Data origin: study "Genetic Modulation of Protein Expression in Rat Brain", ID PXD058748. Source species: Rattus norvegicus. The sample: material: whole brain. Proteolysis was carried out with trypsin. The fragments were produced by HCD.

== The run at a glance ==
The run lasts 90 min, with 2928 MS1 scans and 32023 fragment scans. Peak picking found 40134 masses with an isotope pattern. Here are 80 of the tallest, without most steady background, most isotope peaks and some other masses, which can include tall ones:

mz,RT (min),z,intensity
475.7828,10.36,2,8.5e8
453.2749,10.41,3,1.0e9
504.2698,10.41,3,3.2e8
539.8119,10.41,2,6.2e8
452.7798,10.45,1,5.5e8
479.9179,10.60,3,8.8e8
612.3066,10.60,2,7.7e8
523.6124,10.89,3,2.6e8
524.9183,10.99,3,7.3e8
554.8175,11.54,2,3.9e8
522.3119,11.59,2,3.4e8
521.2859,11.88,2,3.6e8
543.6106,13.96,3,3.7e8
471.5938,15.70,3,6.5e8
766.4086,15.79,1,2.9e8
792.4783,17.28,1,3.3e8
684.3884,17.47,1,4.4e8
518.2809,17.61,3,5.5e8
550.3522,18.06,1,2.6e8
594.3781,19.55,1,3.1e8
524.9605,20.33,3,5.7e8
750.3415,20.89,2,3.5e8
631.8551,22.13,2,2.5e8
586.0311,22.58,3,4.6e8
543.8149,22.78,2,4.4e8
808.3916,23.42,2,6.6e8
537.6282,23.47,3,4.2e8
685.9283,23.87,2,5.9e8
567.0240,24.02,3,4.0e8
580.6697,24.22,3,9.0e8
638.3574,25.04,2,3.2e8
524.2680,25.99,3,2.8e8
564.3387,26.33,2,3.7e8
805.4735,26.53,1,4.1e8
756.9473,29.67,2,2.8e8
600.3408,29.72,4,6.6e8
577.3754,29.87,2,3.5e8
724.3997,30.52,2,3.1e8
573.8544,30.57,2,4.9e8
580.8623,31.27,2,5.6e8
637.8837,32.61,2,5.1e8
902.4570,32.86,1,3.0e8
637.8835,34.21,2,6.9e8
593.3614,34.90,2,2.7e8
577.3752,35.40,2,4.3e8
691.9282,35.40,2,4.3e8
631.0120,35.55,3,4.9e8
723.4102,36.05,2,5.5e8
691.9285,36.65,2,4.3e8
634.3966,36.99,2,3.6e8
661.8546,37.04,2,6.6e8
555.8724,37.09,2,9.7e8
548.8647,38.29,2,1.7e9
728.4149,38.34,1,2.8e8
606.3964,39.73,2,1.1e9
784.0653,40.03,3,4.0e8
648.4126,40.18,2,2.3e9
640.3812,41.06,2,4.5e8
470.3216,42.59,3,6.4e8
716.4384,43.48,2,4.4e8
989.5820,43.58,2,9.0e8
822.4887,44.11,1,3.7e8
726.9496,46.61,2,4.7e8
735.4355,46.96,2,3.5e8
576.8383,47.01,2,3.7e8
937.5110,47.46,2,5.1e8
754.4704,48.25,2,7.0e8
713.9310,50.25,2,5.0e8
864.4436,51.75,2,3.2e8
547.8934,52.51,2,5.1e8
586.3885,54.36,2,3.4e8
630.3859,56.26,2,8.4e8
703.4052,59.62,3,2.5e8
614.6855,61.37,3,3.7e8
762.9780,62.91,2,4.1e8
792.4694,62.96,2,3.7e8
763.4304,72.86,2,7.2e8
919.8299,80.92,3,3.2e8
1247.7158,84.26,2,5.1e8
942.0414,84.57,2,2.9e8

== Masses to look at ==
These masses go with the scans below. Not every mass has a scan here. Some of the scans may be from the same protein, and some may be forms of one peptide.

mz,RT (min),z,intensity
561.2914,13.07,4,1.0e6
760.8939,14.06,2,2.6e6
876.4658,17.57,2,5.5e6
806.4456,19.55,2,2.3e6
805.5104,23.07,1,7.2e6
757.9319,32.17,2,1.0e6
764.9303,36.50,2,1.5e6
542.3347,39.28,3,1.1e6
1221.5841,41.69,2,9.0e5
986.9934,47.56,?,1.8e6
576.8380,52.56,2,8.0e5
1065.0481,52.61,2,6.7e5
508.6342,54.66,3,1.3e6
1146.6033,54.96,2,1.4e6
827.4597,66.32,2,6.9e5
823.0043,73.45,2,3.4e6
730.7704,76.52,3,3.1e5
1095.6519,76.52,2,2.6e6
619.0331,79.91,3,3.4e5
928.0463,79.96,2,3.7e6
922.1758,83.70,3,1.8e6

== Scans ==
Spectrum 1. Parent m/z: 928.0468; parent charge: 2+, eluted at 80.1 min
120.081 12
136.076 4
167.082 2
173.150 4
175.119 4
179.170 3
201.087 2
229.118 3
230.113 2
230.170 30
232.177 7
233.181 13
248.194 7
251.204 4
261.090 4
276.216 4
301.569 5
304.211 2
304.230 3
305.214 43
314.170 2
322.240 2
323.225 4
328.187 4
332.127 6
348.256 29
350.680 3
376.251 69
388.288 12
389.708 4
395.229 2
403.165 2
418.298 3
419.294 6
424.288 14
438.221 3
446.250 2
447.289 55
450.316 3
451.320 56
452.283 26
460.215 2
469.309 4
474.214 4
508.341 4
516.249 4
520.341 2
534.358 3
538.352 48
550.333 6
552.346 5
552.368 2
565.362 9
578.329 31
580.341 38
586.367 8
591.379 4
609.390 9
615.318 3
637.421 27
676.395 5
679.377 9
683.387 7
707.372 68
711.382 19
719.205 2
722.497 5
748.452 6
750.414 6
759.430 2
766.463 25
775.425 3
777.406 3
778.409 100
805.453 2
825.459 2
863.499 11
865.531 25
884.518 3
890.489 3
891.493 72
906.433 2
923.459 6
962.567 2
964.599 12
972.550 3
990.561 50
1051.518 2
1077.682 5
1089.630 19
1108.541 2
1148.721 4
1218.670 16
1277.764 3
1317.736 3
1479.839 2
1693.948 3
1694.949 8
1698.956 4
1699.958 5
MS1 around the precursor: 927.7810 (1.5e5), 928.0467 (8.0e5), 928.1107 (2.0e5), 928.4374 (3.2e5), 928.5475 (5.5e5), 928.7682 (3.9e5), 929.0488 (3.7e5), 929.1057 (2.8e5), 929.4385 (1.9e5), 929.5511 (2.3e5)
Peak assignments:
| m/z | ion |
|---|---|
| 451.320 | y1 |
| 538.352 | y2 |
| 637.421 | y3 |
| 766.463 | y4 |
| 865.531 | y5 |
| 964.599 | y6 |
| 1077.682 | y7 |
| 1148.721 | y8 |
| 1277.764 | y9 |
| 1479.839 | y11 |
| 376.251 | b1 |
| 447.289 | b2 |
| 578.329 | b3 |
| 707.372 | b4 |
| 778.409 | b5 |
| 891.493 | b6 |
| 990.561 | b7 |
| 1089.630 | b8 |
| 1218.670 | b9 |
| 1317.736 | b10 |
| 520.341 | y2-H2O |
| 748.452 | y4-H2O |
| 972.550 | b7-H2O |
| 348.256 | a1 |
| 419.294 | a2 |
| 550.333 | a3 |
| 679.377 | a4 |
| 750.414 | a5 |
| 863.499 | a6 |
| 962.567 | a7 |
| 201.087 | EA internal |
| 229.118 | VE internal |
| 261.090 | ME internal |
| 314.170 | EAL internal |
| 328.187 | VVE internal |
| 332.127 | AME internal |
| 403.165 | AMEA internal |
| 305.214 | intact tag |
Rank 1: [+304.2071]-AAMEALVVEVSK[+304.2071], near certain, 99%

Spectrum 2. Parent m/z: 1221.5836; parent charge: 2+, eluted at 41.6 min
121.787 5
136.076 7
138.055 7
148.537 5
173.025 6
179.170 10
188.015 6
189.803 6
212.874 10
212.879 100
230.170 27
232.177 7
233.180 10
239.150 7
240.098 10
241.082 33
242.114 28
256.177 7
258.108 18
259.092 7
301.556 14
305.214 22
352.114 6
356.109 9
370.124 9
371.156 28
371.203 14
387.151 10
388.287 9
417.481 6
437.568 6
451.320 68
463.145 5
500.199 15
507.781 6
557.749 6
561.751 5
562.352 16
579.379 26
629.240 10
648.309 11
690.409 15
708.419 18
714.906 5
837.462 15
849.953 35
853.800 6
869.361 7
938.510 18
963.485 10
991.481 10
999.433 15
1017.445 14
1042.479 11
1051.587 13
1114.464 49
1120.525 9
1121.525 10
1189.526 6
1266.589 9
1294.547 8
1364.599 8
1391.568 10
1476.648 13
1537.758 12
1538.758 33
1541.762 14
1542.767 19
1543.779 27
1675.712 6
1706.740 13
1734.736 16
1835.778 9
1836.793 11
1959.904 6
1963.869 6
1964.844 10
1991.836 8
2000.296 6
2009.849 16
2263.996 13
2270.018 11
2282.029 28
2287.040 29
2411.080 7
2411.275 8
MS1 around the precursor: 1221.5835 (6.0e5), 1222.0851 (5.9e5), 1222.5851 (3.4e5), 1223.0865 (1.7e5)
Peak assignments:
| m/z | ion |
|---|---|
| 451.320 | y1 |
| 579.379 | y2 |
| 708.419 | y3 |
| 837.462 | y4 |
| 938.510 | y5 |
| 1051.587 | y6 |
| 849.953 | y11²⁺ |
| 242.114 | b2 |
| 371.156 | b3 |
| 500.199 | b4 |
| 629.240 | b5 |
| 999.433 | b8 |
| 1114.464 | b9 |
| 1391.568 | b11 |
| 1734.736 | b14 |
| 1991.836 | b16 |
| 562.352 | y2-NH3 |
| 690.409 | y3-H2O |
| 1706.740 | a14 |
| 371.203 | DVR internal |
| 387.151 | QEE internal |
| 136.076 | Y immonium |
| 305.214 | intact tag |
Rank 1: [+42.0106]-AQEEEDVRDYNLTEEQK[+304.2071], near certain, 99%

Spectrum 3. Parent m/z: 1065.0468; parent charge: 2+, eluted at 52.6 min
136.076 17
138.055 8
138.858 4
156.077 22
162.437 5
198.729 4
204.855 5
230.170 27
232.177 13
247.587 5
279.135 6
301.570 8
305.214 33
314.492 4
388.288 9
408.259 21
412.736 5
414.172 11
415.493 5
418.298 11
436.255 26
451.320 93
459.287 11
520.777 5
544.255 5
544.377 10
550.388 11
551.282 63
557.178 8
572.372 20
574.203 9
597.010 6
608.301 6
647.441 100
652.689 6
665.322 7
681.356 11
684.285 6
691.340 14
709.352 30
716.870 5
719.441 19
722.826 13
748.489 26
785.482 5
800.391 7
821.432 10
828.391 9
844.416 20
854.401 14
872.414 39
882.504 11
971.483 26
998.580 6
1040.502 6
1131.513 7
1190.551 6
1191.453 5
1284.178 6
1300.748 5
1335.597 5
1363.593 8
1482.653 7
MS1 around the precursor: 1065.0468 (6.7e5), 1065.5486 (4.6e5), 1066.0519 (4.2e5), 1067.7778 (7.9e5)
Peak assignments:
| m/z | ion |
|---|---|
| 451.320 | y1 |
| 550.388 | y2 |
| 647.441 | y3 |
| 748.489 | y4 |
| 998.580 | y6 |
| 436.255 | b1 |
| 551.282 | b2 |
| 608.301 | b3 |
| 709.352 | b4 |
| 872.414 | b5 |
| 971.483 | b6 |
| 1131.513 | b7 |
| 1482.653 | b10 |
| 691.340 | b4-H2O |
| 854.401 | b5-H2O |
| 1363.593 | b9-H2O |
| 408.259 | a1 |
| 681.356 | a4 |
| 844.416 | a5 |
| 136.076 | Y immonium |
| 305.214 | intact tag |
Rank 1: [+304.2071]-MDGTYVC[+57.0215]SYTPVK[+304.2071], near certain, 99%

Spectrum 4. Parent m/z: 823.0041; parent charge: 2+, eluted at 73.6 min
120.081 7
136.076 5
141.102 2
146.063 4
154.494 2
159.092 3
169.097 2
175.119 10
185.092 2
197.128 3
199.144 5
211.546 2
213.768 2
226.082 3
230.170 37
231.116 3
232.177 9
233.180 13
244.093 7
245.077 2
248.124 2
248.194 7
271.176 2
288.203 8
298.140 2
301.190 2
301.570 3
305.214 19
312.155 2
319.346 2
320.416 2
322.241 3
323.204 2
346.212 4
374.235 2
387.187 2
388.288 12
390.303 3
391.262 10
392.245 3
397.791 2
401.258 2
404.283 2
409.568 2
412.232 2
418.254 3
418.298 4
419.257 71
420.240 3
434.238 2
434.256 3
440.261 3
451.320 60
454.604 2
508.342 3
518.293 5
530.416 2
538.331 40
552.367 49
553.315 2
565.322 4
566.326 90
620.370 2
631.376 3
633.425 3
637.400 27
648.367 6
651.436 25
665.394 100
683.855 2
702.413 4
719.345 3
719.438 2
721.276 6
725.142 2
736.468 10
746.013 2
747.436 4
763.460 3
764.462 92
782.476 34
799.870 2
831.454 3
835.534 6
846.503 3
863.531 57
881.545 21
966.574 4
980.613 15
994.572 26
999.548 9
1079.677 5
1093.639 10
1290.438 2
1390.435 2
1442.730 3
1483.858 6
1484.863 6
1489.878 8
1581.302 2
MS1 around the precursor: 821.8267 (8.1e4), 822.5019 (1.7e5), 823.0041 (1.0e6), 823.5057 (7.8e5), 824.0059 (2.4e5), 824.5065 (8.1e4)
Peak assignments:
| m/z | ion |
|---|---|
| 451.320 | y1 |
| 552.367 | y2 |
| 651.436 | y3 |
| 782.476 | y4 |
| 881.545 | y5 |
| 980.613 | y6 |
| 1079.677 | y7 |
| 419.257 | b1 |
| 566.326 | b2 |
| 665.394 | b3 |
| 764.462 | b4 |
| 863.531 | b5 |
| 994.572 | b6 |
| 1093.639 | b7 |
| 633.425 | y3-H2O |
| 648.367 | b3-NH3 |
| 747.436 | b4-NH3 |
| 846.503 | b5-NH3 |
| 391.262 | a1 |
| 538.331 | a2 |
| 637.400 | a3 |
| 736.468 | a4 |
| 835.534 | a5 |
| 966.574 | a6 |
| 199.144 | VV internal |
| 231.116 | VM internal |
| 346.212 | FVV internal |
| 120.081 | F immonium |
| 305.214 | intact tag |
Rank 1: [+304.2071]-NFVVVMVTK[+304.2071], near certain, 99%

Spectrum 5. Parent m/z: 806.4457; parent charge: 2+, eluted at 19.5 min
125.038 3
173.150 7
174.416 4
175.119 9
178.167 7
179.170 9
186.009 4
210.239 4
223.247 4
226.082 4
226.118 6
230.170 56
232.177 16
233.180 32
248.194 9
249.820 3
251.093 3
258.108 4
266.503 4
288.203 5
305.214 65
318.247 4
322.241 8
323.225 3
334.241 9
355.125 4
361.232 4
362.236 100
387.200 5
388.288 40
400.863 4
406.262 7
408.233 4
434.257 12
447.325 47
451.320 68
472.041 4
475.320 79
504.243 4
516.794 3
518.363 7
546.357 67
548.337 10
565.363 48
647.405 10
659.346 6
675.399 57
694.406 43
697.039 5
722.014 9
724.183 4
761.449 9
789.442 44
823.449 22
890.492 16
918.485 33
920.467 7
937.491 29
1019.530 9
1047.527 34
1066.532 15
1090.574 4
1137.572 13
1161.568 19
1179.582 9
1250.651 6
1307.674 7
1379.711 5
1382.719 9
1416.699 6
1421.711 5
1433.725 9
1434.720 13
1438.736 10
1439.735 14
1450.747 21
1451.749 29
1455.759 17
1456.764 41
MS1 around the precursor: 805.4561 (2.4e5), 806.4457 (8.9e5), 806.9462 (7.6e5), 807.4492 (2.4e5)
Peak assignments:
| m/z | ion |
|---|---|
| 451.320 | y1 |
| 565.363 | y2 |
| 694.406 | y3 |
| 823.449 | y4 |
| 937.491 | y5 |
| 1066.532 | y6 |
| 1137.572 | y7 |
| 1250.651 | y8 |
| 362.236 | b1 |
| 475.320 | b2 |
| 546.357 | b3 |
| 675.399 | b4 |
| 789.442 | b5 |
| 918.485 | b6 |
| 1047.527 | b7 |
| 1161.568 | b8 |
| 548.337 | y2-NH3 |
| 920.467 | y5-NH3 |
| 334.241 | a1 |
| 447.325 | a2 |
| 518.363 | a3 |
| 647.405 | a4 |
| 761.449 | a5 |
| 890.492 | a6 |
| 1019.530 | a7 |
| 305.214 | intact tag |
Rank 1: [+304.2071]-GLAENEENK[+304.2071], near certain, 99%

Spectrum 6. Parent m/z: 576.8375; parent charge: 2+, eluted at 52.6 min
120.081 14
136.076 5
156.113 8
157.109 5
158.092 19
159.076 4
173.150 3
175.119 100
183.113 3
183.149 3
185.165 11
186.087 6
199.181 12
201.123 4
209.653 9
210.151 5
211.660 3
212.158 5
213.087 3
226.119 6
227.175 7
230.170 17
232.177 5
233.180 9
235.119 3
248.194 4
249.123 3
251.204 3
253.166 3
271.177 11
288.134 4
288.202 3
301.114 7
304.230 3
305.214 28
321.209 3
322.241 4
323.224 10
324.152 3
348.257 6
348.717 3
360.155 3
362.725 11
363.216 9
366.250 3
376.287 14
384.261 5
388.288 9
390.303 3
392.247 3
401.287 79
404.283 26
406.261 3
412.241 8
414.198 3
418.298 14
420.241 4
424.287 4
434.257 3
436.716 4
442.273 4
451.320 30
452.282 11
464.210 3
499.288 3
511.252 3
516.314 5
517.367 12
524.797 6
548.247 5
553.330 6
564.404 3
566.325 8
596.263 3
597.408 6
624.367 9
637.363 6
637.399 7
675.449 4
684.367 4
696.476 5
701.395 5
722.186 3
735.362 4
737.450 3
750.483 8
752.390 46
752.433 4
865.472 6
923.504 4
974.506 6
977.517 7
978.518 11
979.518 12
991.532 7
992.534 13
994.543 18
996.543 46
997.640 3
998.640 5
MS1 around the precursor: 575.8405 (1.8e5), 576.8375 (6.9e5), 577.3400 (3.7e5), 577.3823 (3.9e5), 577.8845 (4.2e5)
Peak assignments:
| m/z | ion |
|---|---|
| 175.119 | y1 |
| 288.202 | y2 |
| 401.287 | y3 |
| 516.314 | y4 |
| 701.395 | y6 |
| 452.282 | b1 |
| 566.325 | b2 |
| 637.363 | b3 |
| 752.390 | b4 |
| 865.472 | b5 |
| 157.109 | y1-H2O |
| 158.092 | y1-NH3 |
| 271.177 | y2-NH3 |
| 384.261 | y3-NH3 |
| 499.288 | y4-NH3 |
| 684.367 | y6-NH3 |
| 735.362 | b4-NH3 |
| 424.287 | a1 |
| 301.114 | NAD internal |
| 414.198 | NADL internal |
| 120.081 | F immonium |
| 305.214 | intact tag |
Rank 1: [+304.2071]-FNADLLR, near certain, 98%

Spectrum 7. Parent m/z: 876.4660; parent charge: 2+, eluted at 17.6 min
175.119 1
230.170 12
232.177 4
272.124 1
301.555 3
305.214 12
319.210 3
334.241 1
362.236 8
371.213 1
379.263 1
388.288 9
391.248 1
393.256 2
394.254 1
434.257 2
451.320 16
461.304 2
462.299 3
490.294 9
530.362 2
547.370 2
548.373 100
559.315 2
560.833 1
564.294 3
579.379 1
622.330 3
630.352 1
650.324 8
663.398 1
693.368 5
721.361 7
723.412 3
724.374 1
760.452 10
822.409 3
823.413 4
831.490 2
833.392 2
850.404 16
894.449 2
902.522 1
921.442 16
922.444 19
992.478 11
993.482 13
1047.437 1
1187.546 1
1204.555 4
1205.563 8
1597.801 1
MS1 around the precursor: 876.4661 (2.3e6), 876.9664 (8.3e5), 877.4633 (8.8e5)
Peak assignments:
| m/z | ion |
|---|---|
| 451.320 | y1 |
| 548.373 | y2 |
| 663.398 | y3 |
| 760.452 | y4 |
| 831.490 | y5 |
| 902.522 | y6 |
| 362.236 | b1 |
| 490.294 | b2 |
| 650.324 | b3 |
| 721.361 | b4 |
| 850.404 | b5 |
| 921.442 | b6 |
| 992.478 | b7 |
| 1204.555 | b9 |
| 530.362 | y2-H2O |
| 334.241 | a1 |
| 462.299 | a2 |
| 622.330 | a3 |
| 693.368 | a4 |
| 822.409 | a5 |
| 272.124 | AEA internal |
| 305.214 | intact tag |
| 993.482 | b7+i |
Rank 1: [+304.2071]-GQC[+57.0215]AEAAPDPK[+304.2071], near certain, 99%

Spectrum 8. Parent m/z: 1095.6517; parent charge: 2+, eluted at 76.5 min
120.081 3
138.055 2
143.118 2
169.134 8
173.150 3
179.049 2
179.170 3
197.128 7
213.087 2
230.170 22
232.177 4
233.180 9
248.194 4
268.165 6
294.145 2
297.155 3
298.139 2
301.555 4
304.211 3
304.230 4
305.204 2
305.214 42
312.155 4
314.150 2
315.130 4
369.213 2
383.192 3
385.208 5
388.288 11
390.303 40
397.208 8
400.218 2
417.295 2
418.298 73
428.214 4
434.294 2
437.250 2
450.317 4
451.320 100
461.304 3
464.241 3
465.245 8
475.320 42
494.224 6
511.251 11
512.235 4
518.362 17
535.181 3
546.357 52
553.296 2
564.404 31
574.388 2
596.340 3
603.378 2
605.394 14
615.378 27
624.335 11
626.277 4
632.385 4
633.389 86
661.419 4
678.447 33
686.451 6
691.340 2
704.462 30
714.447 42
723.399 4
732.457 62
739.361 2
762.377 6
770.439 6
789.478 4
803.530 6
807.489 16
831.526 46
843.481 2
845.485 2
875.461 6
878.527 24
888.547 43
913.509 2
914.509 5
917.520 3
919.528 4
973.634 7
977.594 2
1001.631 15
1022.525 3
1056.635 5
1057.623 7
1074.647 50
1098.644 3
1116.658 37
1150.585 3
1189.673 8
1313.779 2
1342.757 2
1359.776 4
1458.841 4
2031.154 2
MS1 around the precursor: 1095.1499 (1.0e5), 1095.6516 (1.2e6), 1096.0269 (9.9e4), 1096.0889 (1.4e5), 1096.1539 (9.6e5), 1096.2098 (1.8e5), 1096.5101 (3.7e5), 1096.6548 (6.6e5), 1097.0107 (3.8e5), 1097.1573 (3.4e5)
Peak assignments:
| m/z | ion |
|---|---|
| 451.320 | y1 |
| 564.404 | y2 |
| 678.447 | y3 |
| 807.489 | y4 |
| 878.527 | y5 |
| 977.594 | y6 |
| 1074.647 | y7 |
| 1189.673 | y8 |
| 1359.776 | y10 |
| 1458.841 | y11 |
| 418.298 | b1 |
| 475.320 | b2 |
| 546.357 | b3 |
| 633.389 | b4 |
| 732.457 | b5 |
| 831.526 | b6 |
| 888.547 | b7 |
| 1001.631 | b8 |
| 1116.658 | b9 |
| 434.294 | y1-NH3 |
| 661.419 | y3-NH3 |
| 789.478 | y4-H2O |
| 1056.635 | y7-H2O |
| 1057.623 | y7-NH3 |
| 1342.757 | y10-NH3 |
| 615.378 | b4-H2O |
| 714.447 | b5-H2O |
| 1098.644 | b9-H2O |
| 390.303 | a1 |
| 518.362 | a3 |
| 605.394 | a4 |
| 704.462 | a5 |
| 803.530 | a6 |
| 973.634 | a8 |
| 169.134 | PV-CO internal |
| 197.128 | PV internal |
| 213.087 | DP internal |
| 268.165 | PVA internal |
| 312.155 | DPV internal |
| 315.130 | AEN internal |
| 383.192 | GIDP internal |
| 385.208 | VGID internal |
| 397.208 | PVAE internal |
| 428.214 | AENI internal |
| 511.251 | PVAEN internal |
| 624.335 | PVAENI internal |
| 305.214 | intact tag |
Rank 1: [+304.2071]-LGASVVGIDPVAENIK[+304.2071], near certain, 99%

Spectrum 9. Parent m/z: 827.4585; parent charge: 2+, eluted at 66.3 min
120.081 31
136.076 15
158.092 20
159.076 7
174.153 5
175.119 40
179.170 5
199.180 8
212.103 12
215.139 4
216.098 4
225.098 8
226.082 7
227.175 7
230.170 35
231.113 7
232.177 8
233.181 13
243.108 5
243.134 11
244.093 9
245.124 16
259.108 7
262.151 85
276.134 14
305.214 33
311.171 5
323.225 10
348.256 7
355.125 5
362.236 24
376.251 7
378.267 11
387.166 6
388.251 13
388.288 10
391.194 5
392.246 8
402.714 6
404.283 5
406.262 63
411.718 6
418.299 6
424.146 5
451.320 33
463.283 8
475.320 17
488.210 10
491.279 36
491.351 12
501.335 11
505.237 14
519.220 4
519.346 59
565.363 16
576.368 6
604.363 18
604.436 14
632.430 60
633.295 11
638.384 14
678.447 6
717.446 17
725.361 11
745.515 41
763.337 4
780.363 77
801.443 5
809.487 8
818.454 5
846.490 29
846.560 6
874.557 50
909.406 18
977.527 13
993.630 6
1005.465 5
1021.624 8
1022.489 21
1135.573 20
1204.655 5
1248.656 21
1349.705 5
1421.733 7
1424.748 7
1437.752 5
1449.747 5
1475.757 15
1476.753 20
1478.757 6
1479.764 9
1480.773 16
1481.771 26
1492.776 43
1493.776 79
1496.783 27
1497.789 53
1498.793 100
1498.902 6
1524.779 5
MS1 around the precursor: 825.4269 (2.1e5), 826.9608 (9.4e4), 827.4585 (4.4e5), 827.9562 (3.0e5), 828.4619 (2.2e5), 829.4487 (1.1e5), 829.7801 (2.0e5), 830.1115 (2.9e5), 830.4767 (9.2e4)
Peak assignments:
| m/z | ion |
|---|---|
| 175.119 | y1 |
| 262.151 | y2 |
| 391.194 | y3 |
| 505.237 | y4 |
| 633.295 | y5 |
| 780.363 | y6 |
| 909.406 | y7 |
| 1022.489 | y8 |
| 1135.573 | y9 |
| 1248.656 | y10 |
| 406.262 | b1 |
| 519.346 | b2 |
| 632.430 | b3 |
| 745.515 | b4 |
| 874.557 | b5 |
| 1021.624 | b6 |
| 158.092 | y1-NH3 |
| 245.124 | y2-NH3 |
| 488.210 | y4-NH3 |
| 763.337 | y6-NH3 |
| 1005.465 | y8-NH3 |
| 501.335 | b2-H2O |
| 378.267 | a1 |
| 491.351 | a2 |
| 604.436 | a3 |
| 846.560 | a5 |
| 993.630 | a6 |
| 818.454 | prec-H2O²⁺ |
| 199.180 | LL-CO internal |
| 215.139 | LE-CO internal |
| 216.098 | NE-CO internal |
| 226.082 | NE-H2O internal |
| 227.175 | LL internal |
| 243.108 | QN internal |
| 243.134 | LE internal |
| 244.093 | NE internal |
| 276.134 | FQ internal |
| 519.220 | EFQN internal |
| 120.081 | F immonium |
| 305.214 | intact tag |
Rank 1: [+304.2071]-TLLLEFQNESR, near certain, 99%

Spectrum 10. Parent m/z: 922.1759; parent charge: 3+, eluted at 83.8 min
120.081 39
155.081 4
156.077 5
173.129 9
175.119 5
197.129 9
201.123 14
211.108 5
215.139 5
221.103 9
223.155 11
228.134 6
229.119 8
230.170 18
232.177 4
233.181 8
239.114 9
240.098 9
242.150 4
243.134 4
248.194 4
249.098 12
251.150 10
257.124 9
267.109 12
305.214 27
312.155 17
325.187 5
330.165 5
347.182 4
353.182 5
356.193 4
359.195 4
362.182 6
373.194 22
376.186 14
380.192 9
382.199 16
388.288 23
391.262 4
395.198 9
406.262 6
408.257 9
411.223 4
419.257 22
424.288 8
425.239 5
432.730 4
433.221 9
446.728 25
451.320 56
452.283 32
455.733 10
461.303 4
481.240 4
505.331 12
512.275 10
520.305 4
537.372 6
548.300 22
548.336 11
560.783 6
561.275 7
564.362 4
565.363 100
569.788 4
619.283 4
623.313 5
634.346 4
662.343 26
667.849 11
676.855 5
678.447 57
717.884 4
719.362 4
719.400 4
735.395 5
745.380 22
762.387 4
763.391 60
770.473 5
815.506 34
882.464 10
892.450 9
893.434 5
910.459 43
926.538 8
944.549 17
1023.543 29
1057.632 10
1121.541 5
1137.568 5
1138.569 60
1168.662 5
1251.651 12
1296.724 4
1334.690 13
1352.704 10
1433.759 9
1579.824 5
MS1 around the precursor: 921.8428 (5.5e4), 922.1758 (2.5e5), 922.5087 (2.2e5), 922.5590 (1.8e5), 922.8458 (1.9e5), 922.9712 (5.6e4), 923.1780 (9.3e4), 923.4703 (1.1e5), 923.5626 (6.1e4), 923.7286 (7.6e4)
Peak assignments:
| m/z | ion |
|---|---|
| 451.320 | y1 |
| 565.363 | y2 |
| 678.447 | y3 |
| 815.506 | y4 |
| 408.257 | y4²⁺ |
| 944.549 | y5 |
| 1057.632 | y6 |
| 419.257 | b1 |
| 548.300 | b2 |
| 662.343 | b3 |
| 763.391 | b4 |
| 910.459 | b5 |
| 1023.543 | b6 |
| 1138.569 | b7 |
| 1251.651 | b8 |
| 1352.704 | b9 |
| 1579.824 | b11 |
| 548.336 | y2-NH3 |
| 926.538 | y5-H2O |
| 1168.662 | y7-NH3 |
| 1296.724 | y8-NH3 |
| 745.380 | b4-H2O |
| 892.450 | b5-H2O |
| 893.434 | b5-NH3 |
| 1121.541 | b7-NH3 |
| 1334.690 | b9-H2O |
| 1433.759 | b10-H2O |
| 391.262 | a1 |
| 520.305 | a2 |
| 634.346 | a3 |
| 735.395 | a4 |
| 882.464 | a5 |
| 173.129 | TV-CO internal |
| 197.129 | LT-H2O internal |
| 201.123 | TV internal |
| 215.139 | LT internal |
| 223.155 | HL-CO internal |
| 228.134 | VQ internal |
| 229.119 | LD internal |
| 239.114 | EH-CO internal |
| 242.150 | QI internal |
| 243.134 | IE internal |
| 249.098 | EH-H2O internal |
| 251.150 | HL internal |
| 257.124 | QQ internal |
| 267.109 | EH internal |
| 312.155 | DLT-H2O internal |
| 330.165 | DLT internal |
| 356.193 | VQQ internal |
| 362.182 | IEH-H2O internal |
| 376.186 | FLD internal |
| 380.192 | IEH internal |
| 120.081 | F immonium |
| 305.214 | intact tag |
Rank 1: [+304.2071]-NENTFLDLTVQQIEHLNK[+304.2071], near certain, 99%

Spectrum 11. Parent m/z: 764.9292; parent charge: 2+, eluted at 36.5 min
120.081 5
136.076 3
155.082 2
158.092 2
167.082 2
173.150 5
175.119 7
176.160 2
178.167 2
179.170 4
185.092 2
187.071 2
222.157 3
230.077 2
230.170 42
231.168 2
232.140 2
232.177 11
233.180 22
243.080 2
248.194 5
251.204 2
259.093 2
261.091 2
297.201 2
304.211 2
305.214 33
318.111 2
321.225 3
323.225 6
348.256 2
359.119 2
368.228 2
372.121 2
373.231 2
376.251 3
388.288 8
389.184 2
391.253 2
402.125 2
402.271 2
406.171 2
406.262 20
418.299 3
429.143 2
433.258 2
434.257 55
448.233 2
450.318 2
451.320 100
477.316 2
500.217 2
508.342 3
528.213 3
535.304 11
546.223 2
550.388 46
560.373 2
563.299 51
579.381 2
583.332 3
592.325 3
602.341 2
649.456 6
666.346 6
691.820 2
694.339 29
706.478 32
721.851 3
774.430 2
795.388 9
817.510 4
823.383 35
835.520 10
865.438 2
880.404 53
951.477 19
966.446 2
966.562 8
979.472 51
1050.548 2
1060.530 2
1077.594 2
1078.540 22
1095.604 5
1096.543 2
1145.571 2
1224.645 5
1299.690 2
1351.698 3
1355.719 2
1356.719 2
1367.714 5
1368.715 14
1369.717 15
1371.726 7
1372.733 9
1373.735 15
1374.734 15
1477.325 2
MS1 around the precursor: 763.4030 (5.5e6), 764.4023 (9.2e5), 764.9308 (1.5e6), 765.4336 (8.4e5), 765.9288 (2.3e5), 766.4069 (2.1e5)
Peak assignments:
| m/z | ion |
|---|---|
| 451.320 | y1 |
| 550.388 | y2 |
| 649.456 | y3 |
| 706.478 | y4 |
| 835.520 | y5 |
| 966.562 | y6 |
| 1095.604 | y7 |
| 434.257 | b1 |
| 563.299 | b2 |
| 694.339 | b3 |
| 823.383 | b4 |
| 880.404 | b5 |
| 979.472 | b6 |
| 1078.540 | b7 |
| 817.510 | y5-H2O |
| 1077.594 | y7-H2O |
| 1060.530 | b7-H2O |
| 406.262 | a1 |
| 535.304 | a2 |
| 666.346 | a3 |
| 795.388 | a4 |
| 951.477 | a6 |
| 1050.548 | a7 |
| 187.071 | EG internal |
| 243.080 | EM-H2O internal |
| 261.091 | EM internal |
| 318.111 | MEG internal |
| 305.214 | intact tag |
Rank 1: [+304.2071]-EEMEGVVK[+304.2071], near certain, 99%

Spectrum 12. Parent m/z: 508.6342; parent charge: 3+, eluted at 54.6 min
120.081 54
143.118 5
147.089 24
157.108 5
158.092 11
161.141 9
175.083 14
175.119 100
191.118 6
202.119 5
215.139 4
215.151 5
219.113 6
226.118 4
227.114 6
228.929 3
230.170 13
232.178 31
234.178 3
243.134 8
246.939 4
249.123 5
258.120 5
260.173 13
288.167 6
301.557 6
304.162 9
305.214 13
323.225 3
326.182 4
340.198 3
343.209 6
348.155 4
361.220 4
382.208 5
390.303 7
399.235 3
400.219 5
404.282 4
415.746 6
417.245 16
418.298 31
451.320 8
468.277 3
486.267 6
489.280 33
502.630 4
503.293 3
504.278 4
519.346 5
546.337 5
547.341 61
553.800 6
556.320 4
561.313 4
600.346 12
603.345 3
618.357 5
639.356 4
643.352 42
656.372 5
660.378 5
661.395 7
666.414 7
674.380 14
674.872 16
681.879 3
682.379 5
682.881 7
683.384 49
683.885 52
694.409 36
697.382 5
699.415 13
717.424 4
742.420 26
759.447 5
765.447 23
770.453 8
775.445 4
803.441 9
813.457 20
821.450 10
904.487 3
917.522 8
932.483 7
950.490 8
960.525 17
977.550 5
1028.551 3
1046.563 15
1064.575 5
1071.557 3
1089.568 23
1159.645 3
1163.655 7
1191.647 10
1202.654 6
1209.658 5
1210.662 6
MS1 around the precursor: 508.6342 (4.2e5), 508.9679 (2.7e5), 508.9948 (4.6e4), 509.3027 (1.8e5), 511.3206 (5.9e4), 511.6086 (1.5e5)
Peak assignments:
| m/z | ion |
|---|---|
| 175.119 | y1 |
| 304.162 | y2 |
| 417.245 | y3 |
| 660.378 | y5 |
| 759.447 | y6 |
| 415.746 | y7²⁺ |
| 977.550 | y8 |
| 489.280 | y8²⁺ |
| 553.800 | y9²⁺ |
| 418.298 | b1 |
| 547.341 | b2 |
| 694.409 | b3 |
| 765.447 | b4 |
| 157.108 | y1-H2O |
| 158.092 | y1-NH3 |
| 399.235 | y3-H2O |
| 400.219 | y3-NH3 |
| 556.320 | y4-NH3 |
| 643.352 | y5-NH3 |
| 742.420 | y6-NH3 |
| 813.457 | y7-NH3 |
| 960.525 | y8-NH3 |
| 1089.568 | y9-NH3 |
| 390.303 | a1 |
| 519.346 | a2 |
| 666.414 | a3 |
| 502.630 | prec-H2O³⁺ |
| 191.118 | FA-CO internal |
| 215.139 | LE-CO internal |
| 219.113 | FA internal |
| 243.134 | LE internal |
| 343.209 | VSR internal |
| 348.155 | EFA internal |
| 486.267 | SRLE internal |
| 120.081 | F immonium |
| 305.214 | intact tag |
Rank 1: [+304.2071]-LEFAVSRLER, near certain, 99%

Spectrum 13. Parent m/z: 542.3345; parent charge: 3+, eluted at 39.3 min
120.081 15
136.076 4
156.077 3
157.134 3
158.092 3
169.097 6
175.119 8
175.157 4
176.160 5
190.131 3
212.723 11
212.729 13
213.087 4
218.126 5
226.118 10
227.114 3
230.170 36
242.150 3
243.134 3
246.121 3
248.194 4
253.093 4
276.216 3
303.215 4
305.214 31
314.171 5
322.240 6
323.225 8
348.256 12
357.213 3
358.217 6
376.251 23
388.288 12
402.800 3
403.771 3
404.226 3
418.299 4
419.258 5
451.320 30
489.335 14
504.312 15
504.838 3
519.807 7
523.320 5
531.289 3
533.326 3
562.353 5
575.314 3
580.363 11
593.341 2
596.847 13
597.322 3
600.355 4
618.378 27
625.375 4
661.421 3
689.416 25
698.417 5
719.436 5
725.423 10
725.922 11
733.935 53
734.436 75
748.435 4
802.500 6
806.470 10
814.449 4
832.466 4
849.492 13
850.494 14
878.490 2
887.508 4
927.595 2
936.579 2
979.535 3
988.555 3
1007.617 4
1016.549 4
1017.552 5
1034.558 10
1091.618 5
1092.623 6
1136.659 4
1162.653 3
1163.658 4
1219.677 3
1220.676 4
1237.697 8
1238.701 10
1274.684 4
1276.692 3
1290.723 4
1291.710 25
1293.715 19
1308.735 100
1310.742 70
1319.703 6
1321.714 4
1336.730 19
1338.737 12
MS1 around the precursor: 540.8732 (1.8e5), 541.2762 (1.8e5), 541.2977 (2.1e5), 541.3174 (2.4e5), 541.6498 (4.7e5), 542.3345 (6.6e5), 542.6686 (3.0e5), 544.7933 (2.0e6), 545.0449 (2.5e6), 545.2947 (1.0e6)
Peak assignments:
| m/z | ion |
|---|---|
| 451.320 | y1 |
| 580.363 | y2 |
| 936.579 | y5 |
| 1007.617 | y6 |
| 504.312 | y6²⁺ |
| 1136.659 | y7 |
| 625.375 | y8²⁺ |
| 376.251 | b1 |
| 489.335 | b2 |
| 618.378 | b3 |
| 689.416 | b4 |
| 802.500 | b5 |
| 523.320 | b7²⁺ |
| 562.353 | y2-H2O |
| 719.436 | y3-NH3 |
| 806.470 | y4-NH3 |
| 348.256 | a1 |
| 661.421 | a4 |
| 305.214 | intact tag |
Rank 1: [+304.2071]-ALEAISREK[+304.2071], near certain, 99%

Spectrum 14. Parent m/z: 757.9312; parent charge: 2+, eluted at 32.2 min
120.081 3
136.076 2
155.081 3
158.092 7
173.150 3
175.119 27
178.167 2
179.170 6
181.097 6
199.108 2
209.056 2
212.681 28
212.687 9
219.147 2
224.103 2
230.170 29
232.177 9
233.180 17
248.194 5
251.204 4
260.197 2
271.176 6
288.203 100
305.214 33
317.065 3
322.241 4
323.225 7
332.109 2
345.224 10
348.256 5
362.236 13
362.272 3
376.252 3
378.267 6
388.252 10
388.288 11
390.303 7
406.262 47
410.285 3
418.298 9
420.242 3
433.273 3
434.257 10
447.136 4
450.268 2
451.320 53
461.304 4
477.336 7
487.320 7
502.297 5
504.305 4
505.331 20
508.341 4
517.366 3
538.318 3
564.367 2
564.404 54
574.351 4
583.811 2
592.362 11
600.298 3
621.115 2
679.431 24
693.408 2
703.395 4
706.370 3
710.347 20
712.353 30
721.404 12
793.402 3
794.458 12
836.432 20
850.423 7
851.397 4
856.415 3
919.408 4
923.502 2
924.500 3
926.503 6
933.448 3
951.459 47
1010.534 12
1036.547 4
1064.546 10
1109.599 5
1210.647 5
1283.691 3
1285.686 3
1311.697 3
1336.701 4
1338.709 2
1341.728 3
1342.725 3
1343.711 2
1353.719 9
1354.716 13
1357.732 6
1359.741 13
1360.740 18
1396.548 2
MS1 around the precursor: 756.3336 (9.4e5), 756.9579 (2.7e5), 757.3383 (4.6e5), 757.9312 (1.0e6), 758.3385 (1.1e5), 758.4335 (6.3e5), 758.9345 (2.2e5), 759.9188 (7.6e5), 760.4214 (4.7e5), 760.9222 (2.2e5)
Peak assignments:
| m/z | ion |
|---|---|
| 451.320 | y1 |
| 564.404 | y2 |
| 679.431 | y3 |
| 794.458 | y4 |
| 923.502 | y5 |
| 1010.534 | y6 |
| 1109.599 | y7 |
| 406.262 | b1 |
| 505.331 | b2 |
| 592.362 | b3 |
| 721.404 | b4 |
| 836.432 | b5 |
| 951.459 | b6 |
| 1064.546 | b7 |
| 487.320 | b2-H2O |
| 574.351 | b3-H2O |
| 703.395 | b4-H2O |
| 933.448 | b6-H2O |
| 378.267 | a1 |
| 477.336 | a2 |
| 564.367 | a3 |
| 693.408 | a4 |
| 1036.547 | a7 |
| 332.109 | SED internal |
| 447.136 | SEDD internal |
| 305.214 | intact tag |
Rank 1: [+304.2071]-TVSEDDLK[+304.2071], near certain, 99%

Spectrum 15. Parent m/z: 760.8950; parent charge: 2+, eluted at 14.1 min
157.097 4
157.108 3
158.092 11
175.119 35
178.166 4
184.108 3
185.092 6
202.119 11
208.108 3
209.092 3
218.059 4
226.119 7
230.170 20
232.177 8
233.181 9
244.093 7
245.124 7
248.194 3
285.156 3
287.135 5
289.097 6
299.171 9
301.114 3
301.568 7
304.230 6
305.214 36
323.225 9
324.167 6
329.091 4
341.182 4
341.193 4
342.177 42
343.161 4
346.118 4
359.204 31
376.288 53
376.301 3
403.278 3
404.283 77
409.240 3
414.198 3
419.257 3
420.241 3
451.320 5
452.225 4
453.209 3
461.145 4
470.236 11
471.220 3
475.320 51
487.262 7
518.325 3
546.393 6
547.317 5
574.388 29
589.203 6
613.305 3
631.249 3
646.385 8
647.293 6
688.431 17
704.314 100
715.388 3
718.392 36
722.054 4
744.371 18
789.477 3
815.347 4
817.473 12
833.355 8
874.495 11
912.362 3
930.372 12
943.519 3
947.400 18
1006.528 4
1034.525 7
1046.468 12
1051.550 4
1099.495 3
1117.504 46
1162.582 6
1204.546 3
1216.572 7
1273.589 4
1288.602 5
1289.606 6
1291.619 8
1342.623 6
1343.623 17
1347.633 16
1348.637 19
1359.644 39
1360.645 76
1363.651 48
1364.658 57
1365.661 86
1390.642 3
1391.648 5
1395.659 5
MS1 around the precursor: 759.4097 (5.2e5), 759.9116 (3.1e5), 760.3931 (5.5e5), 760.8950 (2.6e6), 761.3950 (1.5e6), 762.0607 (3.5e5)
Peak assignments:
| m/z | ion |
|---|---|
| 175.119 | y1 |
| 359.204 | y3 |
| 487.262 | y4 |
| 647.293 | y5 |
| 704.314 | y6 |
| 833.355 | y7 |
| 947.400 | y8 |
| 1046.468 | y9 |
| 1117.504 | y10 |
| 404.283 | b1 |
| 475.320 | b2 |
| 574.388 | b3 |
| 688.431 | b4 |
| 817.473 | b5 |
| 874.495 | b6 |
| 1034.525 | b7 |
| 1162.582 | b8 |
| 157.108 | y1-H2O |
| 158.092 | y1-NH3 |
| 245.124 | y2-NH3 |
| 341.193 | y3-H2O |
| 342.177 | y3-NH3 |
| 470.236 | y4-NH3 |
| 815.347 | y7-H2O |
| 930.372 | y8-NH3 |
| 1099.495 | y10-H2O |
| 376.288 | a1 |
| 546.393 | a3 |
| 789.477 | a5 |
| 1006.528 | a7 |
| 157.097 | PS-CO internal |
| 185.092 | PS internal |
| 218.059 | GC[+57.0215] internal |
| 226.119 | QP internal |
| 244.093 | NE internal |
| 285.156 | AVN internal |
| 289.097 | C[+57.0215]Q internal |
| 301.114 | NEG internal |
| 343.161 | VNE internal |
| 346.118 | GC[+57.0215]Q internal |
| 414.198 | AVNE internal |
| 461.145 | NEGC[+57.0215] internal |
| 305.214 | intact tag |
Rank 1: [+304.2071]-VAVNEGC[+57.0215]QPSR, near certain, 99%

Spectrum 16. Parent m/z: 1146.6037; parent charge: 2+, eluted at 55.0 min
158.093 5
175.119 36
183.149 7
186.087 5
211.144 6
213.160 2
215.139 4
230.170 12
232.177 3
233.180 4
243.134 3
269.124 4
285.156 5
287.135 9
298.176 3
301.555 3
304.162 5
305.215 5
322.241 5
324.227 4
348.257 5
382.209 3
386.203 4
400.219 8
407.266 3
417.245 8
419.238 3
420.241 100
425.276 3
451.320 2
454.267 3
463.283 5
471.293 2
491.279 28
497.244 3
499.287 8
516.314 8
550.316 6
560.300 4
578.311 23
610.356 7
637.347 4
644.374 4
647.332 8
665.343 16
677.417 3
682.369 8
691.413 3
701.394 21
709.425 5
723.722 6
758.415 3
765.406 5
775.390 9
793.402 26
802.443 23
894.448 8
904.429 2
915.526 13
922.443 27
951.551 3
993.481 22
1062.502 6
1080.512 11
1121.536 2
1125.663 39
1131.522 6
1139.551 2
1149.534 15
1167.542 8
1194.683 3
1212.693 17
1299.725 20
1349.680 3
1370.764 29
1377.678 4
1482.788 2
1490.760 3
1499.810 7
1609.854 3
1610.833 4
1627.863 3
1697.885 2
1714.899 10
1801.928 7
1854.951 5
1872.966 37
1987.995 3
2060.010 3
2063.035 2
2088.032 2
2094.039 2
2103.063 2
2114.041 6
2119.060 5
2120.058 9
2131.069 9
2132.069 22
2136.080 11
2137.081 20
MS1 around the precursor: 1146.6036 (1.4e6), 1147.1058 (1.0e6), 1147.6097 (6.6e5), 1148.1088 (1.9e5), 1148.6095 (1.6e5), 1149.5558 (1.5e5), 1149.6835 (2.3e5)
Peak assignments:
| m/z | ion |
|---|---|
| 175.119 | y1 |
| 304.162 | y2 |
| 417.245 | y3 |
| 516.314 | y4 |
| 644.374 | y5 |
| 701.394 | y6 |
| 802.443 | y7 |
| 915.526 | y8 |
| 1125.663 | y10 |
| 1212.693 | y11 |
| 1299.725 | y12 |
| 1370.764 | y13 |
| 1499.810 | y14 |
| 1627.863 | y15 |
| 1714.899 | y16 |
| 1801.928 | y17 |
| 1872.966 | y18 |
| 420.241 | b1 |
| 491.279 | b2 |
| 578.311 | b3 |
| 665.343 | b4 |
| 793.402 | b5 |
| 922.443 | b6 |
| 993.481 | b7 |
| 1080.512 | b8 |
| 1167.542 | b9 |
| 1377.678 | b11 |
| 1490.760 | b12 |
| 158.093 | y1-NH3 |
| 287.135 | y2-NH3 |
| 400.219 | y3-NH3 |
| 499.287 | y4-NH3 |
| 1194.683 | y11-H2O |
| 1482.788 | y14-NH3 |
| 1609.854 | y15-H2O |
| 1610.833 | y15-NH3 |
| 1697.885 | y16-NH3 |
| 1854.951 | y18-H2O |
| 560.300 | b3-H2O |
| 647.332 | b4-H2O |
| 775.390 | b5-H2O |
| 904.429 | b6-H2O |
| 1062.502 | b8-H2O |
| 1149.534 | b9-H2O |
| 463.283 | a2 |
| 550.316 | a3 |
| 637.347 | a4 |
| 765.406 | a5 |
| 894.448 | a6 |
| 1139.551 | a9 |
| 1349.680 | a11 |
| 183.149 | PL-CO internal |
| 186.087 | GQ internal |
| 211.144 | PL internal |
| 213.160 | VL internal |
| 215.139 | LT internal |
| 243.134 | LE internal |
| 285.156 | GQV internal |
| 298.176 | SPL internal |
| 324.227 | PLL internal |
| 386.203 | TGQV internal |
| 425.276 | PLLT internal |
| 610.356 | PLLTGQ internal |
| 305.215 | intact tag |
Rank 1: [+304.2071]-DASSQEASSPLLTGQVLER, near certain, 99%

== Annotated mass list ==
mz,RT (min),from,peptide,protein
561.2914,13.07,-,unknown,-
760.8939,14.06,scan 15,[+304.2071]-VAVNEGC[+57.0215]QPSR,Flnb
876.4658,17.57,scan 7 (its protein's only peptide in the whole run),[+304.2071]-GQC[+57.0215]AEAAPDPK[+304.2071],Itgb8 (rests on one peptide)
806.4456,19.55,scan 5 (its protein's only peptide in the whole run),[+304.2071]-GLAENEENK[+304.2071],Tmem259 (rests on one peptide)
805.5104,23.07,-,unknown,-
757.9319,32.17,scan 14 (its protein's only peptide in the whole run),[+304.2071]-TVSEDDLK[+304.2071],Mylk (rests on one peptide)
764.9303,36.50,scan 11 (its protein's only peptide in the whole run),[+304.2071]-EEMEGVVK[+304.2071],Tbk1 (rests on one peptide)
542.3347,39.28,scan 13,[+304.2071]-ALEAISREK[+304.2071],Acsf2
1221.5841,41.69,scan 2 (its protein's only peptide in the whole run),[+42.0106]-AQEEEDVRDYNLTEEQK[+304.2071],Zbtb8os (rests on one peptide)
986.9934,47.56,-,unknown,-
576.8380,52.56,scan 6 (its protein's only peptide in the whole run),[+304.2071]-FNADLLR,Brinp1 (rests on one peptide)
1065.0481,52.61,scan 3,[+304.2071]-MDGTYVC[+57.0215]SYTPVK[+304.2071],Flnb
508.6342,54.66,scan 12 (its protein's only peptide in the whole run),[+304.2071]-LEFAVSRLER,Cap2 (rests on one peptide)
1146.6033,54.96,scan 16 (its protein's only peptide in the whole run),[+304.2071]-DASSQEASSPLLTGQVLER,Cog2 (rests on one peptide)
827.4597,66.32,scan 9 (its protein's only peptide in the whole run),[+304.2071]-TLLLEFQNESR,Ptpn12 (rests on one peptide)
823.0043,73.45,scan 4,[+304.2071]-NFVVVMVTK[+304.2071],Rad23a
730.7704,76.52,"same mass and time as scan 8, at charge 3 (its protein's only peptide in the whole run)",[+304.2071]-LGASVVGIDPVAENIK[+304.2071],Coq3 (rests on one peptide)
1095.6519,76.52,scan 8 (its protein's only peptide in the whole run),[+304.2071]-LGASVVGIDPVAENIK[+304.2071],Coq3 (rests on one peptide)
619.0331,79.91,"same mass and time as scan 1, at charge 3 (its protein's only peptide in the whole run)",[+304.2071]-AAMEALVVEVSK[+304.2071],Dhx9 (rests on one peptide)
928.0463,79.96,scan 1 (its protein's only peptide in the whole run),[+304.2071]-AAMEALVVEVSK[+304.2071],Dhx9 (rests on one peptide)
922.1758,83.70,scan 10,[+304.2071]-NENTFLDLTVQQIEHLNK[+304.2071],Ugp2

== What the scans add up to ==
- Scans 3 and 15: 2 peptides of Filamin B (Flnb, A0A0G2JXT8). These scans cover residues 700-712 and 1320-1330 of its 2602 residues.